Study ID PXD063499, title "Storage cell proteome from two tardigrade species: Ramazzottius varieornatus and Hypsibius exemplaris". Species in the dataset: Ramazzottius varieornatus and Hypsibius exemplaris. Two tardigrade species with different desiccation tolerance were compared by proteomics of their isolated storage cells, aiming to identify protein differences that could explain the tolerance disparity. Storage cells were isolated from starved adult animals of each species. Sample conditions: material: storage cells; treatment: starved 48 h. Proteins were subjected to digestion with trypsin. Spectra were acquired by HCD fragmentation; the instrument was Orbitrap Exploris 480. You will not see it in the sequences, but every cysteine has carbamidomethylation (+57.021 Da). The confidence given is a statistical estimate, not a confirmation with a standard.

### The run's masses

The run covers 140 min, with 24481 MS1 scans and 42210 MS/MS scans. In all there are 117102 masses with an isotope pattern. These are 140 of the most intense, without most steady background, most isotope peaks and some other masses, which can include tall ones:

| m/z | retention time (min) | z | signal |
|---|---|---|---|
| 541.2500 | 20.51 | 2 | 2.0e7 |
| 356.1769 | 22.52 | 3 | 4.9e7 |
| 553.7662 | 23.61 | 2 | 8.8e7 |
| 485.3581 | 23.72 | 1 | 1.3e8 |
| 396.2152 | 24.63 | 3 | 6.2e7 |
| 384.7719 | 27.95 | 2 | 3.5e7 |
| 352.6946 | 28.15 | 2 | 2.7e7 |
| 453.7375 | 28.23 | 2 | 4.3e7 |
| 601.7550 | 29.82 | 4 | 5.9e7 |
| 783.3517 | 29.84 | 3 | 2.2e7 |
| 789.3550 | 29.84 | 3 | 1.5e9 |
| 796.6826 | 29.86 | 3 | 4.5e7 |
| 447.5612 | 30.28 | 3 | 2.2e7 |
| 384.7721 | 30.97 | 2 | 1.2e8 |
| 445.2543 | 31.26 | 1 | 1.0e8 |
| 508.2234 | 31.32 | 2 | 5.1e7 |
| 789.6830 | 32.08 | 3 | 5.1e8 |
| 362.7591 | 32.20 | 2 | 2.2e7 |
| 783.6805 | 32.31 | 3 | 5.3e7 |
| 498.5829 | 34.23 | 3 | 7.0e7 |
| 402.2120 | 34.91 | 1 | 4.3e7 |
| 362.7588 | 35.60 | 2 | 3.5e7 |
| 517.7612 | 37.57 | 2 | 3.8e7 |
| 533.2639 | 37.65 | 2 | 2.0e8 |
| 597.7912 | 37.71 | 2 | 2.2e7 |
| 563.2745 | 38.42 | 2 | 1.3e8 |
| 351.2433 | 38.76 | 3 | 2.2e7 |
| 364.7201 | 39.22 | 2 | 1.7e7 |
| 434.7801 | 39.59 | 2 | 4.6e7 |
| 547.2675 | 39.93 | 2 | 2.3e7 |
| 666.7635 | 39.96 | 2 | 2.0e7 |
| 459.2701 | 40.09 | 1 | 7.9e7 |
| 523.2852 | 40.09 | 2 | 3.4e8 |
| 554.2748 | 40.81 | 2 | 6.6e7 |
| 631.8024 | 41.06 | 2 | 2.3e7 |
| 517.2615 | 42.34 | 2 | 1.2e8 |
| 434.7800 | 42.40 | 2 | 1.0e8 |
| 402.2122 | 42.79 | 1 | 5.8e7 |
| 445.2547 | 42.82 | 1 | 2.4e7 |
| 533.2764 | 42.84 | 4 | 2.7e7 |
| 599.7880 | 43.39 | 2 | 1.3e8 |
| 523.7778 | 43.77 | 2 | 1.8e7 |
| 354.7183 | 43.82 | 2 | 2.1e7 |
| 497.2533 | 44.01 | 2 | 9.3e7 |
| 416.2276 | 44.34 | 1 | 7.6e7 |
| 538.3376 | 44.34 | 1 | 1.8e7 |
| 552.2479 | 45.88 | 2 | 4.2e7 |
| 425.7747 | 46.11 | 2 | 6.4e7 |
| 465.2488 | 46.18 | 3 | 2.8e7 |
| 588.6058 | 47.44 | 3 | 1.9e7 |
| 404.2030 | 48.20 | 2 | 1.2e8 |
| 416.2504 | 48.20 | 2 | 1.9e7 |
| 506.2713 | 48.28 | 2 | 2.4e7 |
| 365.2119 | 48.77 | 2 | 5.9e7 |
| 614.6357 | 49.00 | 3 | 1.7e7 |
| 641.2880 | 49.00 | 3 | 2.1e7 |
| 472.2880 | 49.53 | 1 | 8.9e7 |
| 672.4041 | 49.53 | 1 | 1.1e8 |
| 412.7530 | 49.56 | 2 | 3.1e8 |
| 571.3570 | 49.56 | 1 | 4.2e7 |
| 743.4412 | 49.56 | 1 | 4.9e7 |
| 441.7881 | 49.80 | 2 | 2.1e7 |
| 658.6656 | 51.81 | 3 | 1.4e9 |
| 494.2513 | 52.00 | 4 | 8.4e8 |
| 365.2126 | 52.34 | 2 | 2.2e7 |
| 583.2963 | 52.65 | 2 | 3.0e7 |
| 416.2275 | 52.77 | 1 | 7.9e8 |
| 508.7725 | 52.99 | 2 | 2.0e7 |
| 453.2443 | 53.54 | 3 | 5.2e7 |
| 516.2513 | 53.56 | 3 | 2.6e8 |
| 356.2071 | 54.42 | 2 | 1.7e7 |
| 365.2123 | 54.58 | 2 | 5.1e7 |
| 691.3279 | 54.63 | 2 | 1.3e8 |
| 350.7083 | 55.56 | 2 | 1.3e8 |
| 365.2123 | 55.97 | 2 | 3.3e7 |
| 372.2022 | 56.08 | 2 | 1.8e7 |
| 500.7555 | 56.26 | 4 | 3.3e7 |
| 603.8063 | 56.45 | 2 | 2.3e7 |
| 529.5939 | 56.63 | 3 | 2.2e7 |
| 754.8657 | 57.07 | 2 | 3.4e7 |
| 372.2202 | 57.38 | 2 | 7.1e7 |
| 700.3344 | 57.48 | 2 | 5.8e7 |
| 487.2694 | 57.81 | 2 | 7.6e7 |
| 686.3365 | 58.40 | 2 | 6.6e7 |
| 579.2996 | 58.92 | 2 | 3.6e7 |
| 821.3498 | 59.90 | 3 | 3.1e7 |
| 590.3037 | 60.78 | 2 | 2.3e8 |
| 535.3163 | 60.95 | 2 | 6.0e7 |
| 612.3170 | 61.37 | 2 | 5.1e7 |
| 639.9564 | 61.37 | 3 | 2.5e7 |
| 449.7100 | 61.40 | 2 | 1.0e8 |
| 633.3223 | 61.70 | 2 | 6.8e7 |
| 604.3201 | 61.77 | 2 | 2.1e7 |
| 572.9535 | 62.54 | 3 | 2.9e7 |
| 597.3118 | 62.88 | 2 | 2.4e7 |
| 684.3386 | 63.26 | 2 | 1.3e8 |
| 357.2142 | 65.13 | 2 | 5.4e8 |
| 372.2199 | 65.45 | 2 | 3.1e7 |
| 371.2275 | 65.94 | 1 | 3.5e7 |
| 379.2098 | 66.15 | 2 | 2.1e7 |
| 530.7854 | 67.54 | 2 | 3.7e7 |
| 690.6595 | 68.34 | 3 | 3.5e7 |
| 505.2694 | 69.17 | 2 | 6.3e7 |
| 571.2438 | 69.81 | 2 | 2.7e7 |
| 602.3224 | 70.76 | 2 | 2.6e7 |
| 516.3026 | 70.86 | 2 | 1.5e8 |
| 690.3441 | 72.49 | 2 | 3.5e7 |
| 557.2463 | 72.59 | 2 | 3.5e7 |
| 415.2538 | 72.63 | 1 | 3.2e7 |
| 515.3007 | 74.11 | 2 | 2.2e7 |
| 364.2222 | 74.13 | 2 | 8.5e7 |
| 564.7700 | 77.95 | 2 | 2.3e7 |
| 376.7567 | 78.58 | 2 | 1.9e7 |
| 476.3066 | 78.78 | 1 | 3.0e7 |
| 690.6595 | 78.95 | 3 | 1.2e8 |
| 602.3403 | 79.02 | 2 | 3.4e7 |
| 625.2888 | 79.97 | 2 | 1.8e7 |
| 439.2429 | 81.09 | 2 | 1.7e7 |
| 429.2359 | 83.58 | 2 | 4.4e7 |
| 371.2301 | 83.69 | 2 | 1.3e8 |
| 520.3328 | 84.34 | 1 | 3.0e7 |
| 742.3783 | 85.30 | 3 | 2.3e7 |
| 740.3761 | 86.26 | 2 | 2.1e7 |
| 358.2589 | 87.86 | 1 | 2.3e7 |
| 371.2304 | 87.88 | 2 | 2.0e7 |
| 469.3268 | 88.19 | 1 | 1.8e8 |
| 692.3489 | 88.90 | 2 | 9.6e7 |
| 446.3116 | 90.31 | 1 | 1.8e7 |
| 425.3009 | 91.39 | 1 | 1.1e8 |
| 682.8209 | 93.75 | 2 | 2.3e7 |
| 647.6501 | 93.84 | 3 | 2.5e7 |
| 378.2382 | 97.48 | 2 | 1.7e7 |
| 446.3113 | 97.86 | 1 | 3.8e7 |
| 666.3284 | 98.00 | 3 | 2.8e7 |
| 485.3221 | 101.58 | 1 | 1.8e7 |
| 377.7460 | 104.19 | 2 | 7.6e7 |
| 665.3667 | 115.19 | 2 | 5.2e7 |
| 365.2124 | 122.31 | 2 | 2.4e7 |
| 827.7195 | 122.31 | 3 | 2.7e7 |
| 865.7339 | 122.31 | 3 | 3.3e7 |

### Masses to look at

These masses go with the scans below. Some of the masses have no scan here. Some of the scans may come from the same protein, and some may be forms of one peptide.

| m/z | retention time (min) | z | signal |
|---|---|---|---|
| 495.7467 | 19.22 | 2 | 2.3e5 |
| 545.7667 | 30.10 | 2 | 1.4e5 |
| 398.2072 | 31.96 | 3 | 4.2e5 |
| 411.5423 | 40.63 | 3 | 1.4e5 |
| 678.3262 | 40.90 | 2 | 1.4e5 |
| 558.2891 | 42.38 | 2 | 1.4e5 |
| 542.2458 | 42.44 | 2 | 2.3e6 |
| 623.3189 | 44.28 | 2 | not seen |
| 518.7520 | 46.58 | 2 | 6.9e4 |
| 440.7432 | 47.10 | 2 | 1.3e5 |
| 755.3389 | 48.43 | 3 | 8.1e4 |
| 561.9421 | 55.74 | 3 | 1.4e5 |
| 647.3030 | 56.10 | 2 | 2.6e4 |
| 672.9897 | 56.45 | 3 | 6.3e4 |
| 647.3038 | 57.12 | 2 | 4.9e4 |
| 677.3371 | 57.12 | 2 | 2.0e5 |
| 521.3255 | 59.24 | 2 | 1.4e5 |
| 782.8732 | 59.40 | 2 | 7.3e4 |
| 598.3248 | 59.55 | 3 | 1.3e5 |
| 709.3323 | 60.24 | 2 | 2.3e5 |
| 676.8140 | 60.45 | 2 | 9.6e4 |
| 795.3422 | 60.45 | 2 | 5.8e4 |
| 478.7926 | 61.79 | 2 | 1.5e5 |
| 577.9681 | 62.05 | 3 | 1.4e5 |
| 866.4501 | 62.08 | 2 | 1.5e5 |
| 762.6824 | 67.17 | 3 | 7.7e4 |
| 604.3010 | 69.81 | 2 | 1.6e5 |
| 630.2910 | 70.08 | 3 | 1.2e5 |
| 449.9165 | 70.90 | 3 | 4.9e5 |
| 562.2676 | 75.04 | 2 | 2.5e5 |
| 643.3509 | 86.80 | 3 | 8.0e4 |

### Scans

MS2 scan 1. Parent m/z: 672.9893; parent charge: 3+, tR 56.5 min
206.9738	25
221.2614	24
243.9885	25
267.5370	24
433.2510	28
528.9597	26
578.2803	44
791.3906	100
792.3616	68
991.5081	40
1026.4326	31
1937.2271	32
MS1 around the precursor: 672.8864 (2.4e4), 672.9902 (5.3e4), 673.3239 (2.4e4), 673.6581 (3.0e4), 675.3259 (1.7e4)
Matches:
1. KEQGDAYYASLNVSDTQK - 60%
Explained peaks: 578.28 = y5, 791.39 = y7, 792.36 = b7, 991.51 = y9

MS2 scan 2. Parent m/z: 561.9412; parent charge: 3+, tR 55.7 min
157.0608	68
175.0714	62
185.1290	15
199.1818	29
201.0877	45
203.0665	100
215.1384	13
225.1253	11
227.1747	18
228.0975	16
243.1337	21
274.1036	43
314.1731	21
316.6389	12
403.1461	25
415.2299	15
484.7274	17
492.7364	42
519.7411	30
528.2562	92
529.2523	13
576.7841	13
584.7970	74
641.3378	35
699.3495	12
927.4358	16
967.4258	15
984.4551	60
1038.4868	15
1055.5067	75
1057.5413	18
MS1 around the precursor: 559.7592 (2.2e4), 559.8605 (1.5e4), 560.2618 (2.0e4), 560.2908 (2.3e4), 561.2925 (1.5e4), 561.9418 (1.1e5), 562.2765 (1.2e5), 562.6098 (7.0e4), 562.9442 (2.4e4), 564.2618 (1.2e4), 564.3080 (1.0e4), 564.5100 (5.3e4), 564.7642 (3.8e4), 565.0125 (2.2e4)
Matches:
1. SDAELLAGNNHFNGPK - 99%
Explained peaks: 175.07 = a2, 185.13 = int(LA), 199.18 = int(LL-CO), 201.09 = int(AE), 203.07 = b2, 215.14 = int(EL-CO), 225.13 = int(EL-H2O), 227.17 = int(LL), 243.13 = int(EL), 274.10 = b3, 314.17 = int(AEL), 403.15 = b4, 415.23 = y4, 492.74 = y9²⁺, 519.74 = y10-NH3²⁺, 528.26 = y10²⁺, 584.80 = y11²⁺, 641.34 = y12²⁺, 927.44 = y8, 1055.51 = y10

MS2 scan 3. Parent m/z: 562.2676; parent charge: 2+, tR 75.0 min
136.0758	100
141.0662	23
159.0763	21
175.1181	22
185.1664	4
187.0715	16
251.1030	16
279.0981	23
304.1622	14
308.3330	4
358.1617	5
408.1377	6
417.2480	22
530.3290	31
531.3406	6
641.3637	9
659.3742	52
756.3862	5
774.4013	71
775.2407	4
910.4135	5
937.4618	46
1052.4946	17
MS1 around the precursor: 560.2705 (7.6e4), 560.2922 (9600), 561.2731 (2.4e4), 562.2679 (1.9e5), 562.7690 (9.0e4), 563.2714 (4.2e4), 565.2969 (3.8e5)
Matches:
1. ADYDELLER - 99%
Explained peaks: 136.08 = Imm-Y, 159.08 = a2, 175.12 = y1, 187.07 = b2, 251.10 = int(DY-CO), 279.10 = int(DY), 304.16 = y2, 358.16 = int(DEL), 408.14 = int(YDE), 417.25 = y3, 530.33 = y4, 641.36 = y5-H2O, 659.37 = y5, 756.39 = y6-H2O, 774.40 = y6, 937.46 = y7, 1052.49 = y8

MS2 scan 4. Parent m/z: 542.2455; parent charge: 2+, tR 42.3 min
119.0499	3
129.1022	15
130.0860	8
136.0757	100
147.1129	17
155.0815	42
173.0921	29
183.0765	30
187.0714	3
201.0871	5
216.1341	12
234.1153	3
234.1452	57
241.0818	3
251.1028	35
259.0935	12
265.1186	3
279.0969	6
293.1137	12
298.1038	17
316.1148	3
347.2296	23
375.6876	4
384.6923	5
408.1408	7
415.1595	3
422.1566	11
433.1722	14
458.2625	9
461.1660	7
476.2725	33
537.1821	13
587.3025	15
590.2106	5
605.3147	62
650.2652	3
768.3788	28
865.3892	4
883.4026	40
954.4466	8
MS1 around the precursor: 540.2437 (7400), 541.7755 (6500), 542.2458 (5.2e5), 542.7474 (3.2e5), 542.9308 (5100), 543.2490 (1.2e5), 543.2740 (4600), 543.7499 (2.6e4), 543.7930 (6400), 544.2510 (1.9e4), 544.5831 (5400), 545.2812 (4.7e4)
Matches:
1. EADYEEISK - 99%
Explained peaks: 129.10 = y1-H2O, 130.09 = y1-NH3, 136.08 = Imm-Y, 147.11 = y1, 173.09 = a2, 183.08 = b2-H2O, 187.07 = int(AD), 201.09 = b2, 216.13 = y2-H2O, 234.15 = y2, 241.08 = int(EE-H2O), 251.10 = int(DY-CO), 259.09 = int(EE), 265.12 = int(YE-CO), 279.10 = int(DY), 293.11 = int(YE), 298.10 = b3-H2O, 316.11 = b3, 347.23 = y3, 375.69 = y6-H2O²⁺, 384.69 = y6²⁺, 408.14 = int(DYE), 422.16 = int(YEE), 458.26 = y4-H2O, 461.17 = b4-H2O, 476.27 = y4, 537.18 = int(DYEE), 587.30 = y5-H2O, 590.21 = b5-H2O, 605.31 = y5, 768.38 = y6, 865.39 = y7-H2O, 883.40 = y7, 954.45 = y8

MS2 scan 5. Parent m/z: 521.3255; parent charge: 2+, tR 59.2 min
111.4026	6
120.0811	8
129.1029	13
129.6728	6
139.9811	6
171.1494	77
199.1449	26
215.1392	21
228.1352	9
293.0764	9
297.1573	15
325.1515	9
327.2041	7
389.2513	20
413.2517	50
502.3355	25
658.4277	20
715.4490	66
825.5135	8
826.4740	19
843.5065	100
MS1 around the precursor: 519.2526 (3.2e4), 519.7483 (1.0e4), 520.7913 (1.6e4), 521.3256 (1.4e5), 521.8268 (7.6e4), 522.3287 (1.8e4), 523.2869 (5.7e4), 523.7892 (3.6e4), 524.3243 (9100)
Matches:
1. VVQGGVLTIR - 99%
Explained peaks: 171.15 = a2, 199.14 = b2, 215.14 = int(LT), 228.14 = int(VQ), 327.20 = b3, 389.25 = y3, 413.25 = y8-H2O²⁺, 502.34 = y4, 658.43 = y6, 715.45 = y7, 826.47 = y8-NH3, 843.51 = y8

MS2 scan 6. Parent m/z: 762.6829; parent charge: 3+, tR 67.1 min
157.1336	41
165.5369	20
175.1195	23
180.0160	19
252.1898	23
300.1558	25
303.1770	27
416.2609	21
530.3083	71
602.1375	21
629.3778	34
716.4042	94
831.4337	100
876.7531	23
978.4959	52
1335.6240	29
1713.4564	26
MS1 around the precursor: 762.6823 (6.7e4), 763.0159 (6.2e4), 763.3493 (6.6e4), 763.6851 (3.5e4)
Matches:
1. LADSATTM[Oxidation]QSDGNFDSVNIQR - 90%
Explained peaks: 157.13 = a2, 175.12 = y1, 300.16 = b3, 303.18 = y2, 416.26 = y3, 530.31 = y4, 629.38 = y5, 716.40 = y6, 831.43 = y7, 978.50 = y8

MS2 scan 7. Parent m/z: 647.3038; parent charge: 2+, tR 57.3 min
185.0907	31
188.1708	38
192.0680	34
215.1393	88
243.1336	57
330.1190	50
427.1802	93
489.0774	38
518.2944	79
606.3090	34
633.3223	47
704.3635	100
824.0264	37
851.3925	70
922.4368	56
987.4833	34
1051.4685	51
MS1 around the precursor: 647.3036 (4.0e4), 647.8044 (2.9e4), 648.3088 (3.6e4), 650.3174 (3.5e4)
Matches:
1. ELEAM[Oxidation]ADELTR - 99%
Explained peaks: 215.14 = a2, 243.13 = b2, 518.29 = y4, 633.32 = y5, 704.36 = y6, 851.39 = y7, 922.44 = y8, 1051.47 = y9

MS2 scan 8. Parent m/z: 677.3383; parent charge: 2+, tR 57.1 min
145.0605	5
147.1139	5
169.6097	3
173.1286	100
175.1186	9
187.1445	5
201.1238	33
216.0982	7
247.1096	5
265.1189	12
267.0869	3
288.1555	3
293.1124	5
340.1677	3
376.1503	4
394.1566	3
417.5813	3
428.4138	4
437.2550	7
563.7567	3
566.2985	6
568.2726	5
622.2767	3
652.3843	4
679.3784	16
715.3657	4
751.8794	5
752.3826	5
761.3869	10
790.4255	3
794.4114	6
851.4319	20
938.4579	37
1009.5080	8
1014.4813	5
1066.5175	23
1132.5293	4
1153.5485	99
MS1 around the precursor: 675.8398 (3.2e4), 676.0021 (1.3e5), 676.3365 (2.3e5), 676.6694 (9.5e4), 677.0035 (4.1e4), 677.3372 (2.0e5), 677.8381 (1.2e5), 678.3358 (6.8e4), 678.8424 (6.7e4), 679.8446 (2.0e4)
Matches:
1. TVSGASGDLEYVR - 99%
Explained peaks: 145.06 = int(SG), 173.13 = a2, 175.12 = y1, 201.12 = b2, 216.10 = int(SGA), 265.12 = int(EY-CO), 288.16 = b3, 293.11 = int(EY), 437.26 = y3, 566.30 = y4, 568.27 = y11-H2O²⁺, 679.38 = y5, 794.41 = y6, 851.43 = y7, 938.46 = y8, 1009.51 = y9, 1066.52 = y10, 1153.55 = y11

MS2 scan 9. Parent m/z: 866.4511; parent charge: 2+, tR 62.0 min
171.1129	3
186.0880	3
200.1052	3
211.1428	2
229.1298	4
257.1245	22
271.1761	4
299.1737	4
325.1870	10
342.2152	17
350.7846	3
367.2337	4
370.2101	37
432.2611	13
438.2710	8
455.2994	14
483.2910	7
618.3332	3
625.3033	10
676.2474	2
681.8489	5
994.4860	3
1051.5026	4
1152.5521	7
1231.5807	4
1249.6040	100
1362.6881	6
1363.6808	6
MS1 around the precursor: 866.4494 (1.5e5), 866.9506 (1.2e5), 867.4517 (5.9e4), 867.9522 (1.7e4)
Matches:
1. IGGAALPTGSSTTADGSLR - 90%
Explained peaks: 171.11 = b2, 186.09 = int(GGA), 200.11 = int(GAA), 211.14 = int(LP), 257.12 = int(GGAA), 271.18 = y2-NH3, 299.17 = b4, 342.22 = a5, 370.21 = b5, 432.26 = y4, 455.30 = a6, 483.29 = b6, 625.30 = y13²⁺, 681.85 = y14²⁺, 994.49 = y10, 1051.50 = y11, 1152.55 = y12, 1231.58 = y13-H2O, 1249.60 = y13, 1362.69 = y14, 1363.68 = y14 iso1

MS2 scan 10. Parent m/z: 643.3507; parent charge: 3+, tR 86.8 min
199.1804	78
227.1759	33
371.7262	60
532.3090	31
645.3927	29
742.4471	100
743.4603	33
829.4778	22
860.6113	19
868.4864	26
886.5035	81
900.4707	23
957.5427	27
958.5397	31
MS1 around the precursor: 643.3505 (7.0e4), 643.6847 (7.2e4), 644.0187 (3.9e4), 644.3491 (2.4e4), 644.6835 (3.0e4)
Matches:
1. LLADSLETGAAGSPLSAQVK - 90%
Explained peaks: 199.18 = a2, 227.18 = b2, 371.73 = y7²⁺, 532.31 = y5, 645.39 = y6, 742.45 = y7, 829.48 = y8, 868.49 = y9-H2O, 886.50 = y9, 900.47 = b9, 957.54 = y10, 958.54 = y10 iso1

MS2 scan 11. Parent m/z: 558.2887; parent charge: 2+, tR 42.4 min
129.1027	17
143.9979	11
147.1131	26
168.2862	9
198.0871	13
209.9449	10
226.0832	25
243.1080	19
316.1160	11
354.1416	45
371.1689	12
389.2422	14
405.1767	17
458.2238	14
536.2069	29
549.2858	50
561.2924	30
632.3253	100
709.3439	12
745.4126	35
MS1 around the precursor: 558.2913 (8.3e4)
Matches:
1. QNQIAGDLEK - 99%
Explained peaks: 129.10 = y1-H2O, 147.11 = y1, 226.08 = b2-NH3, 243.11 = b2, 354.14 = b3-NH3, 371.17 = b3, 389.24 = y3, 549.29 = p-H2O²⁺, 561.29 = y5, 632.33 = y6, 745.41 = y7

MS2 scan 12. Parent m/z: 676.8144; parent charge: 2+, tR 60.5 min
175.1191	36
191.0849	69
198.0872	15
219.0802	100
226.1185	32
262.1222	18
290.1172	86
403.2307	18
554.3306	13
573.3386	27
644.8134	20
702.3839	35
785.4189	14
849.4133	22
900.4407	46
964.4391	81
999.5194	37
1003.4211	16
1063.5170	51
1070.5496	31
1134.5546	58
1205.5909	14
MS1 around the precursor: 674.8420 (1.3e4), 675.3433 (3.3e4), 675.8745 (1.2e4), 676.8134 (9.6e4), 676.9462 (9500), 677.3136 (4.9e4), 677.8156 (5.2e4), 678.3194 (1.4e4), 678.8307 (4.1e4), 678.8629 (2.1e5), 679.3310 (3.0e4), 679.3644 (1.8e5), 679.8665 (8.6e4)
Matches:
1. M[Oxidation]AAVDM[Oxidation]EGLLDR - 99%
Explained peaks: 175.12 = y1, 191.08 = a2, 219.08 = b2, 226.12 = b3-CH4SO, 262.12 = a3, 290.12 = b3, 403.23 = y3, 573.34 = y5, 644.81 = p-CH4SO²⁺, 702.38 = y6, 785.42 = y7-CH4SO, 849.41 = y7, 900.44 = y8-CH4SO, 964.44 = y8, 999.52 = y9-CH4SO, 1063.52 = y9, 1070.55 = y10-CH4SO, 1134.55 = y10, 1205.59 = y11

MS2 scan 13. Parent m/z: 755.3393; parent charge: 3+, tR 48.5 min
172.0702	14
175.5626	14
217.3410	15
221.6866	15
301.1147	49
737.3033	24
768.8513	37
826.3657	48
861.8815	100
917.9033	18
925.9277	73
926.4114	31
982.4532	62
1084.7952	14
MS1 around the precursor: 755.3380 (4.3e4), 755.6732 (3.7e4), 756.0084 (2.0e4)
Matches:
1. DGQLQADASLREQDGESSSDR - 90%
Explained peaks: 301.11 = b3, 737.30 = y7, 768.85 = y14²⁺, 826.37 = y15²⁺, 861.88 = y16²⁺, 982.45 = y18²⁺

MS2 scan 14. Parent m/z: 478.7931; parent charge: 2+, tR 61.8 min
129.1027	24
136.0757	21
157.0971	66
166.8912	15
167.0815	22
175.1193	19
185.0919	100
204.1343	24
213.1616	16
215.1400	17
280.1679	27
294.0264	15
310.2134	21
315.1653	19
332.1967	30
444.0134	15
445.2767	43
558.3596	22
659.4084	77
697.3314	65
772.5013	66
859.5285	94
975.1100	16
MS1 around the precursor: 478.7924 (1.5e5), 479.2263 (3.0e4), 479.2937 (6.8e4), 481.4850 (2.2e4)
Matches:
1. PSITILQGK - 99%
Explained peaks: 129.10 = y1-H2O, 157.10 = a2, 167.08 = b2-H2O, 185.09 = b2, 204.13 = y2, 215.14 = int(IT), 280.17 = b3-H2O, 315.17 = y3-NH3, 332.20 = y3, 445.28 = y4, 558.36 = y5, 659.41 = y6, 772.50 = y7, 859.53 = y8

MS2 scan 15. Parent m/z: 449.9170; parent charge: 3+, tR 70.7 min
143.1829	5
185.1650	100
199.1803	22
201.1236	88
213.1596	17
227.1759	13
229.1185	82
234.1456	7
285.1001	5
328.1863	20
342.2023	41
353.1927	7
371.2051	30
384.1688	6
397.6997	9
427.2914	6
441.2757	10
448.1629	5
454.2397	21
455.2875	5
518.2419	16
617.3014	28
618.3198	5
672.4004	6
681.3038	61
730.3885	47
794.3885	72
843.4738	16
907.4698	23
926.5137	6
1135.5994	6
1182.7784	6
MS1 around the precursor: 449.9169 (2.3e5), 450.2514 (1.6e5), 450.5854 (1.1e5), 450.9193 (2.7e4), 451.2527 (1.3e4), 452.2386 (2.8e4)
Matches:
1. VIDLIIYM[Oxidation]HSK - 99%
Explained peaks: 185.17 = a2, 199.18 = int(LI-CO), 201.12 = int(ID-CO), 213.16 = b2, 227.18 = int(LI), 229.12 = int(ID), 234.15 = y2, 285.10 = int(M[Oxidation]H), 328.19 = b3, 342.20 = int(IDL), 353.19 = y3-H2O, 371.21 = y3, 397.70 = y6²⁺, 441.28 = b4, 448.16 = int(YM[Oxidation]H), 454.24 = y7²⁺, 455.29 = int(IDLI), 518.24 = y4, 617.30 = y5-CH4SO, 681.30 = y5, 730.39 = y6-CH4SO, 794.39 = y6, 843.47 = y7-CH4SO, 907.47 = y7, 1135.60 = y9

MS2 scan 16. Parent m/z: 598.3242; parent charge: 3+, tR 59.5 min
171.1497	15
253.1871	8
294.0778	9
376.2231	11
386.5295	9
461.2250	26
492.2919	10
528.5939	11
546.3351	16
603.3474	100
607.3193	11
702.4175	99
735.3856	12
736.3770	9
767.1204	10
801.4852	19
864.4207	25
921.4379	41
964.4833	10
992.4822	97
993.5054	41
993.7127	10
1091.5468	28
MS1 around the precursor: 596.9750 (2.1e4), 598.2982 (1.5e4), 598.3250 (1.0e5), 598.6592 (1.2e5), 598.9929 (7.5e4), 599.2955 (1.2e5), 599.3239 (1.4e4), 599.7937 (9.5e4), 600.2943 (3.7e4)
Matches:
1. AALHVDQEGAVVGGITQK - 99%
Explained peaks: 376.22 = y3, 461.23 = b9²⁺, 492.29 = b5, 546.34 = y5, 603.35 = y6, 607.32 = b6, 702.42 = y7, 735.39 = b7, 801.49 = y8, 864.42 = b8, 921.44 = b9, 964.48 = a10, 992.48 = b10, 1091.55 = b11

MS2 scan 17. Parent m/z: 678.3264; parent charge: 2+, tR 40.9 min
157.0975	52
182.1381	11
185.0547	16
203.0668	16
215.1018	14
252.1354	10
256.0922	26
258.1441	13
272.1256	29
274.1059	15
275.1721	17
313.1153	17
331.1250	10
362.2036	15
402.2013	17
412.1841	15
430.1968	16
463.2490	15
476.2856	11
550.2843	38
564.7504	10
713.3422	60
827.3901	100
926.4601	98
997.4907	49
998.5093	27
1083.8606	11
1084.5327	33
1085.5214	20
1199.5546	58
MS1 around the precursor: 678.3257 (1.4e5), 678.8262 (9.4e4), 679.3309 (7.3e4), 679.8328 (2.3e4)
Matches:
1. GVDSAVNYSTSQK - 99%
Explained peaks: 157.10 = b2, 185.05 = int(DS-H2O), 203.07 = int(DS), 215.10 = int(VD), 256.09 = int(DSA-H2O), 258.14 = y2-NH3, 272.13 = b3, 274.11 = int(DSA), 275.17 = y2, 362.20 = y3, 402.20 = a5, 412.18 = b5-H2O, 430.20 = b5, 463.25 = y4, 550.28 = y5, 713.34 = y6, 827.39 = y7, 926.46 = y8, 997.49 = y9, 1084.53 = y10, 1199.55 = y11

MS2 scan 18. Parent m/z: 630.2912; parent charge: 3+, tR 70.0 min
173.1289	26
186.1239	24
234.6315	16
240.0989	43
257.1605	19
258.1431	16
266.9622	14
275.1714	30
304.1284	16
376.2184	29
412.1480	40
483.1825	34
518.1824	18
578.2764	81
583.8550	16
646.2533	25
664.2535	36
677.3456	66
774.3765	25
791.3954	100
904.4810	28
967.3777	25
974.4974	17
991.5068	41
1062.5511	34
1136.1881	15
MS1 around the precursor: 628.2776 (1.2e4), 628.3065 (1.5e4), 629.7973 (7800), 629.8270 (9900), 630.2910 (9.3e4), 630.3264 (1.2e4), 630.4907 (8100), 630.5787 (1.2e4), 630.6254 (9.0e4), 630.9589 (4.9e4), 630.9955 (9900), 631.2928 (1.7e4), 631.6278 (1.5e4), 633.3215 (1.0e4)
Matches:
1. EQGDAYYASLNVSDTQK - 99%
Explained peaks: 240.10 = b2-H2O, 257.16 = y2-H2O, 258.14 = y2-NH3, 275.17 = y2, 376.22 = y3, 412.15 = b4-H2O, 483.18 = b5-H2O, 578.28 = y5, 646.25 = b6-H2O, 664.25 = b6, 677.35 = y6, 774.38 = y7-NH3, 791.40 = y7, 904.48 = y8, 967.38 = b9-H2O, 974.50 = y9-NH3, 991.51 = y9, 1062.55 = y10

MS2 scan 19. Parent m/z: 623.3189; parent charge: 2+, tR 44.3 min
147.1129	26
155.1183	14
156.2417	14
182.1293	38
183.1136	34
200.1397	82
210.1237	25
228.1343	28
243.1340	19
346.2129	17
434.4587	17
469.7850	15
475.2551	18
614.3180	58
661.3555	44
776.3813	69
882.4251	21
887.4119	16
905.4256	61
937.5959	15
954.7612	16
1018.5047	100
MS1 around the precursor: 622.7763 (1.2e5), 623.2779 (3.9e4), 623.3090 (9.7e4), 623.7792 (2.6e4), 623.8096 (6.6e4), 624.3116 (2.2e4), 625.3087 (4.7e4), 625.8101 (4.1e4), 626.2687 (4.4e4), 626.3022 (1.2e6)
Matches:
1. QVLEDSVEAQK - 99%
Explained peaks: 147.11 = y1, 200.14 = a2, 210.12 = b2-H2O, 228.13 = b2, 243.13 = int(LE), 346.21 = y3, 475.26 = y4, 614.32 = p-H2O²⁺, 661.36 = y6, 776.38 = y7, 882.43 = b8-H2O, 887.41 = y8-H2O, 905.43 = y8, 1018.50 = y9

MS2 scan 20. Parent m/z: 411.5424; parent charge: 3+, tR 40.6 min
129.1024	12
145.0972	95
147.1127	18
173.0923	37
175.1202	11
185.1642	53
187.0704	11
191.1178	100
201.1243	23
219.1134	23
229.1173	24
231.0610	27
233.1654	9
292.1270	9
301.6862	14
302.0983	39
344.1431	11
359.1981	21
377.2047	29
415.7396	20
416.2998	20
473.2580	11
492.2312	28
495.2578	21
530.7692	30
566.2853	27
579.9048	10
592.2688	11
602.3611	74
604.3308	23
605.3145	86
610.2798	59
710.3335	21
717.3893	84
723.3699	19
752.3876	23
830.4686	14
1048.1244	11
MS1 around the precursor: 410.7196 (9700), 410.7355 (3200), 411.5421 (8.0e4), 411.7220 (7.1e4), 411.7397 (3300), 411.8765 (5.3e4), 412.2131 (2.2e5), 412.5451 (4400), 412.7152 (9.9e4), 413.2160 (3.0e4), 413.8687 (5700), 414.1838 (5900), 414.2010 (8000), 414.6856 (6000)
Matches:
1. TADDLDGELRK - 99%
Explained peaks: 129.10 = y1-H2O, 145.10 = a2, 147.11 = y1, 173.09 = b2, 187.07 = int(AD), 201.12 = int(DL-CO), 229.12 = int(DL), 231.06 = int(DD), 301.69 = y5²⁺, 302.10 = int(ADD), 344.14 = int(DDL), 359.20 = y6²⁺, 415.74 = y7²⁺, 416.30 = y3, 473.26 = y8²⁺, 530.77 = y9²⁺, 566.29 = y10²⁺, 602.36 = y5, 717.39 = y6, 830.47 = y7

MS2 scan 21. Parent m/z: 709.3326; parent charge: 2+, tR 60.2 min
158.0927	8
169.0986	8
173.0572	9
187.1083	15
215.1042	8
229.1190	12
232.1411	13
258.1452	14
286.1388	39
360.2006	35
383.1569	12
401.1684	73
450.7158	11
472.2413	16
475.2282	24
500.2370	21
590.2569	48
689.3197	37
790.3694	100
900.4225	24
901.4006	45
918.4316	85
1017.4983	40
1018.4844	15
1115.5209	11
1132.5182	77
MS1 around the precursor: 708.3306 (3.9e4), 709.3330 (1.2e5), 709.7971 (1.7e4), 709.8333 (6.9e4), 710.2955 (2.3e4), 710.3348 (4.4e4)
Matches:
1. DGIDVQTVDDQGR - 99%
Explained peaks: 158.09 = y1-NH3, 173.06 = b2, 187.11 = int(DV-CO), 215.10 = int(DV), 229.12 = int(ID), 232.14 = y2, 258.15 = a3, 286.14 = b3, 360.20 = y3, 383.16 = b4-H2O, 401.17 = b4, 450.72 = y8-H2O²⁺, 472.24 = a5, 475.23 = y4, 500.24 = b5, 590.26 = y5, 689.32 = y6, 790.37 = y7, 900.42 = y8-H2O, 901.40 = y8-NH3, 918.43 = y8, 1017.50 = y9, 1132.52 = y10

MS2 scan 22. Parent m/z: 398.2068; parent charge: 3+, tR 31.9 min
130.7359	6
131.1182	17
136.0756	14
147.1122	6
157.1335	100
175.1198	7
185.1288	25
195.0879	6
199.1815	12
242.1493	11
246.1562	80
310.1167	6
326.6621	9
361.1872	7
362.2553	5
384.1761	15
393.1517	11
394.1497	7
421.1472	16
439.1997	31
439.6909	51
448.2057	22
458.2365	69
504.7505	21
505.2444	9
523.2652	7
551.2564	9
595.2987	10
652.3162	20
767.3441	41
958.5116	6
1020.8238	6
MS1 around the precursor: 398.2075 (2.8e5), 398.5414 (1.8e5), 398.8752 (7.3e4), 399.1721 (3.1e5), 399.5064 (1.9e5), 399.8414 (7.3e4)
Matches:
1. ALIQDGHPDAR - 99%
Explained peaks: 157.13 = a2, 175.12 = y1, 185.13 = b2, 195.09 = int(GH), 242.15 = int(IQ), 246.16 = y2, 310.12 = int(DGH), 326.66 = y6²⁺, 361.19 = y3, 384.18 = y7²⁺, 439.20 = y8-H2O²⁺, 439.69 = y8-NH3²⁺, 448.21 = y8²⁺, 458.24 = y4, 504.75 = y9²⁺, 595.30 = y5, 652.32 = y6, 767.34 = y7

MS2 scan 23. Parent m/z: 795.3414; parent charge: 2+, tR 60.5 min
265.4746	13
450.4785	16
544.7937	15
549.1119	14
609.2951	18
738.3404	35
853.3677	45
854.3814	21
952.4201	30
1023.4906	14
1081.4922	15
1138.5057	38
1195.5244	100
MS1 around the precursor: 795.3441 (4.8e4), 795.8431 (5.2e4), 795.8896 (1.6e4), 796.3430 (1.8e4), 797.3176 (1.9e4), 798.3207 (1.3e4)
Matches:
1. SGSYGGEVDEGFTER - 99%
Explained peaks: 609.30 = y5, 738.34 = y6, 853.37 = y7, 952.42 = y8, 1081.49 = y9, 1138.51 = y10, 1195.52 = y11

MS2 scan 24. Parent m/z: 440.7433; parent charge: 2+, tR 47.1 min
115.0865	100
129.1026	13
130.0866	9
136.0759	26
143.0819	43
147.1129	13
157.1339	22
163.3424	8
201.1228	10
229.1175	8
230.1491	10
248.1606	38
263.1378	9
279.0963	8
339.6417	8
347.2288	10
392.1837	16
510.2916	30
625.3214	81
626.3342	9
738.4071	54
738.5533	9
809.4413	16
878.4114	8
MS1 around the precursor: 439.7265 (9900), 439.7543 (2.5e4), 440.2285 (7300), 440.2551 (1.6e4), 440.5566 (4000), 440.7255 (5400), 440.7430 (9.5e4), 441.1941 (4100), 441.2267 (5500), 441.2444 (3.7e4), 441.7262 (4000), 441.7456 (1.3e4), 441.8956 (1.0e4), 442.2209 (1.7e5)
Matches:
1. AAIDYVTK - 99%
Explained peaks: 115.09 = a2, 129.10 = y1-H2O, 130.09 = y1-NH3, 136.08 = Imm-Y, 143.08 = b2, 147.11 = y1, 201.12 = int(VT), 229.12 = int(ID), 230.15 = y2-H2O, 248.16 = y2, 263.14 = int(YV), 279.10 = int(DY), 347.23 = y3, 392.18 = int(IDY), 510.29 = y4, 625.32 = y5, 738.41 = y6, 809.44 = y7

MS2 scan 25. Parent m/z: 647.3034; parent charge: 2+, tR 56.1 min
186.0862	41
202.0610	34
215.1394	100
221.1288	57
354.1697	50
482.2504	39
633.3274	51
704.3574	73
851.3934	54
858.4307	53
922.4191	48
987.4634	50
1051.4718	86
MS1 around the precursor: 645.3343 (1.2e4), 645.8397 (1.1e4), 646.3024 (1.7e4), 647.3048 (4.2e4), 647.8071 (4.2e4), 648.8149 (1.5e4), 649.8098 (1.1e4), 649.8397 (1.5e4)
The same precursor as scan 7. Shared peaks include scan 7's y6, y7 and y9.
Matches:
1. ELEAM[Oxidation]ADELTR - 99%
Explained peaks: 215.14 = a2, 354.17 = b3-H2O, 704.36 = y6, 851.39 = y7, 858.43 = y8-CH4SO, 1051.47 = y9

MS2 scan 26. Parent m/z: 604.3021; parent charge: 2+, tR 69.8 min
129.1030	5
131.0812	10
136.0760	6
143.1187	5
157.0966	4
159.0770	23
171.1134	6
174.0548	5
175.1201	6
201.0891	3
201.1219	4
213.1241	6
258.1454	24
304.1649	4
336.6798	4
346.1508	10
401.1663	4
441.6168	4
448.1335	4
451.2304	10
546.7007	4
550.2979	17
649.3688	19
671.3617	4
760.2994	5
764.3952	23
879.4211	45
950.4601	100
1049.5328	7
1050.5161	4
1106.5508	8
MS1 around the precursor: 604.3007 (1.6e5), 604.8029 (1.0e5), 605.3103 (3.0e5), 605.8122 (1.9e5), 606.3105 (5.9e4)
Matches:
1. TGVADDVVFER - 99%
Explained peaks: 129.10 = int(GV-CO), 131.08 = a2, 143.12 = int(VA-CO), 157.10 = int(GV), 159.08 = b2, 171.11 = int(VA), 175.12 = y1, 258.15 = b3, 304.16 = y2, 401.17 = int(VADD), 451.23 = y3, 550.30 = y4, 649.37 = y5, 764.40 = y6, 879.42 = y7, 950.46 = y8, 1049.53 = y9, 1106.55 = y10

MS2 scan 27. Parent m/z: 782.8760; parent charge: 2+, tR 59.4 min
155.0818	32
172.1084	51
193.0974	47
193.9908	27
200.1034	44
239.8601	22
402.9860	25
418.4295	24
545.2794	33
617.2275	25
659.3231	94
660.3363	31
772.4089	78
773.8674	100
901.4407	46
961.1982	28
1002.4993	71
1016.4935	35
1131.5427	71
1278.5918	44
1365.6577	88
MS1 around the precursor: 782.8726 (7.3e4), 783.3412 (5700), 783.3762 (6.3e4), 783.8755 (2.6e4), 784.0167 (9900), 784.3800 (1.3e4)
Matches:
1. QASFETELNANQGR - 90%
Explained peaks: 172.11 = a2, 200.10 = b2, 545.28 = y5, 659.32 = y6, 772.41 = y7, 773.87 = p-H2O²⁺, 1002.50 = y9, 1131.54 = y10

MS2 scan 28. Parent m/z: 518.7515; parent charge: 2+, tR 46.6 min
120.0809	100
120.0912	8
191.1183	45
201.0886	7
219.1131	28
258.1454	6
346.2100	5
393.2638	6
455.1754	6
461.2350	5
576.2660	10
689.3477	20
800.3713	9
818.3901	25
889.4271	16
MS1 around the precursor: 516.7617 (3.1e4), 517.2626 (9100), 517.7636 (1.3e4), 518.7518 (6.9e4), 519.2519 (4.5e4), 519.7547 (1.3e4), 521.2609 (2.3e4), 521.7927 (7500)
Matches:
1. FAELDDAQK - 99%
Explained peaks: 120.08 = Imm-F, 191.12 = a2, 201.09 = int(AE), 219.11 = b2, 258.15 = y2-NH3, 346.21 = y3, 461.24 = b4, 576.27 = b5, 689.35 = y6, 818.39 = y7, 889.43 = y8

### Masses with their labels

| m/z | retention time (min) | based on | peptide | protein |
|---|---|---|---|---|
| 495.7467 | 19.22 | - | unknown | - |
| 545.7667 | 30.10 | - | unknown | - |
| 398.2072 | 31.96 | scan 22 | ALIQDGHPDAR | Spectrin beta chain, non-erythrocytic 5 (A0A9X6NHU7) |
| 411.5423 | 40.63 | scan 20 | TADDLDGELRK | Spectrin beta chain, non-erythrocytic 5 (A0A9X6NHU7) |
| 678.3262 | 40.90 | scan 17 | GVDSAVNYSTSQK | Heterogeneous nuclear ribonucleoprotein L (A0A1W0X3F1) |
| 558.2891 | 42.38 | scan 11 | QNQIAGDLEK | Spectrin beta chain, non-erythrocytic 5 (A0A9X6NHU7) |
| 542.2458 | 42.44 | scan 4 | EADYEEISK | Glyceraldehyde-3-phosphate dehydrogenase (A0A1W0WVX3) |
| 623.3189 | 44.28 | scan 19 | QVLEDSVEAQK | Spectrin beta chain, non-erythrocytic 5 (A0A9X6NHU7) |
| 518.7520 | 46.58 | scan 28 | FAELDDAQK | Spectrin beta chain, non-erythrocytic 5 (A0A9X6NHU7) |
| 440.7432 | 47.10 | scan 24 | AAIDYVTK | Spectrin beta chain, non-erythrocytic 5 (A0A9X6NHU7) |
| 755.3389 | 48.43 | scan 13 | DGQLQADASLREQDGESSSDR | Spectrin beta chain, non-erythrocytic 5 (A0A9X6NHU7) |
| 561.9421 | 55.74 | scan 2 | SDAELLAGNNHFNGPK | Spectrin beta chain, non-erythrocytic 5 (A0A9X6NHU7) |
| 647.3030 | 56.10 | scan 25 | ELEAM[Oxidation]ADELTR | Spectrin beta chain, non-erythrocytic 5 (A0A9X6NHU7) |
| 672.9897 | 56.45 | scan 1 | KEQGDAYYASLNVSDTQK (uncertain) | Immunoglobulin I-set domain-containing protein (A0A1W0XFF9), if the peptide is right |
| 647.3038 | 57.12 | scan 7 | ELEAM[Oxidation]ADELTR | Spectrin beta chain, non-erythrocytic 5 (A0A9X6NHU7) |
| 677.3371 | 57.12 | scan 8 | TVSGASGDLEYVR | Monocarboxylate transporter 12 (A0A1W0XE32) |
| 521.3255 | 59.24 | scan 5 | VVQGGVLTIR | Heterogeneous nuclear ribonucleoprotein L (A0A1W0X3F1) |
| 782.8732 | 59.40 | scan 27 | QASFETELNANQGR | Spectrin beta chain, non-erythrocytic 5 (A0A9X6NHU7) |
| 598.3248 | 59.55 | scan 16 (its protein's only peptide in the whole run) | AALHVDQEGAVVGGITQK | Uncharacterized protein (A0A1W0XBC6) (rests on one peptide) |
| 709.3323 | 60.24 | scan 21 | DGIDVQTVDDQGR | Monocarboxylate transporter 12 (A0A1W0XE32) |
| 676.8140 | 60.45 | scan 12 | M[Oxidation]AAVDM[Oxidation]EGLLDR | Spectrin beta chain, non-erythrocytic 5 (A0A9X6NHU7) |
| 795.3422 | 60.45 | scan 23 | SGSYGGEVDEGFTER | Spectrin beta chain, non-erythrocytic 5 (A0A9X6NHU7) |
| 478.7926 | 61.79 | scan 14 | PSITILQGK | Heterogeneous nuclear ribonucleoprotein L (A0A1W0X3F1) |
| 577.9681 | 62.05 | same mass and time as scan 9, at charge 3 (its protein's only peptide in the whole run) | IGGAALPTGSSTTADGSLR | Ig-like domain-containing protein (A0A1W0XBQ8) (rests on one peptide) |
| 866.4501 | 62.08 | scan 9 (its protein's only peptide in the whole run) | IGGAALPTGSSTTADGSLR | Ig-like domain-containing protein (A0A1W0XBQ8) (rests on one peptide) |
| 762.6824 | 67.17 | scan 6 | LADSATTM[Oxidation]QSDGNFDSVNIQR | Spectrin beta chain, non-erythrocytic 5 (A0A9X6NHU7) |
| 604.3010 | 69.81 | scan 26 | TGVADDVVFER | Spectrin beta chain, non-erythrocytic 5 (A0A9X6NHU7) |
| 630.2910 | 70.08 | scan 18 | EQGDAYYASLNVSDTQK | Immunoglobulin I-set domain-containing protein (A0A1W0XFF9) |
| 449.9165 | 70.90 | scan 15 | VIDLIIYM[Oxidation]HSK | Glyceraldehyde-3-phosphate dehydrogenase (A0A1W0WVX3) |
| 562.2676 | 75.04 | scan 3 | ADYDELLER | H(+)-transporting two-sector ATPase (A0A1W0XA16) |
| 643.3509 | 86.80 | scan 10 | LLADSLETGAAGSPLSAQVK | Spectrin beta chain, non-erythrocytic 5 (A0A9X6NHU7) |

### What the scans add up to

- Scans 2, 6, 7, 10, 11, 12, 13, 19, 20, 22, 23, 24, 25, 26, 27 and 28: 15 peptides of Spectrin beta chain, non-erythrocytic 5 (BV898_18576, A0A9X6NHU7). These scans cover residues 10-20, 459-469, 1540-1555, 1559-1569, 1587-1596, 1756-1766, 2067-2086, 2276-2283, 2794-2807, 2957-2965, 3066-3076, 3131-3151, 3688-3699, 3810-3830 and 3928-3942 of its 4029 residues.
- Scans 4 and 15: 2 peptides of Glyceraldehyde-3-phosphate dehydrogenase (BV898_06581, A0A1W0WVX3). These scans cover residues 250-258 and 322-332 of its 335 residues.
- Scans 5, 14 and 17: 3 peptides of Heterogeneous nuclear ribonucleoprotein L (BV898_04387, A0A1W0X3F1). These scans cover residues 105-127 and 509-517 of its 584 residues.
- Scans 8 and 21: 2 peptides of Monocarboxylate transporter 12 (BV898_00659, A0A1W0XE32). These scans cover residues 294-306 and 314-326 of its 635 residues.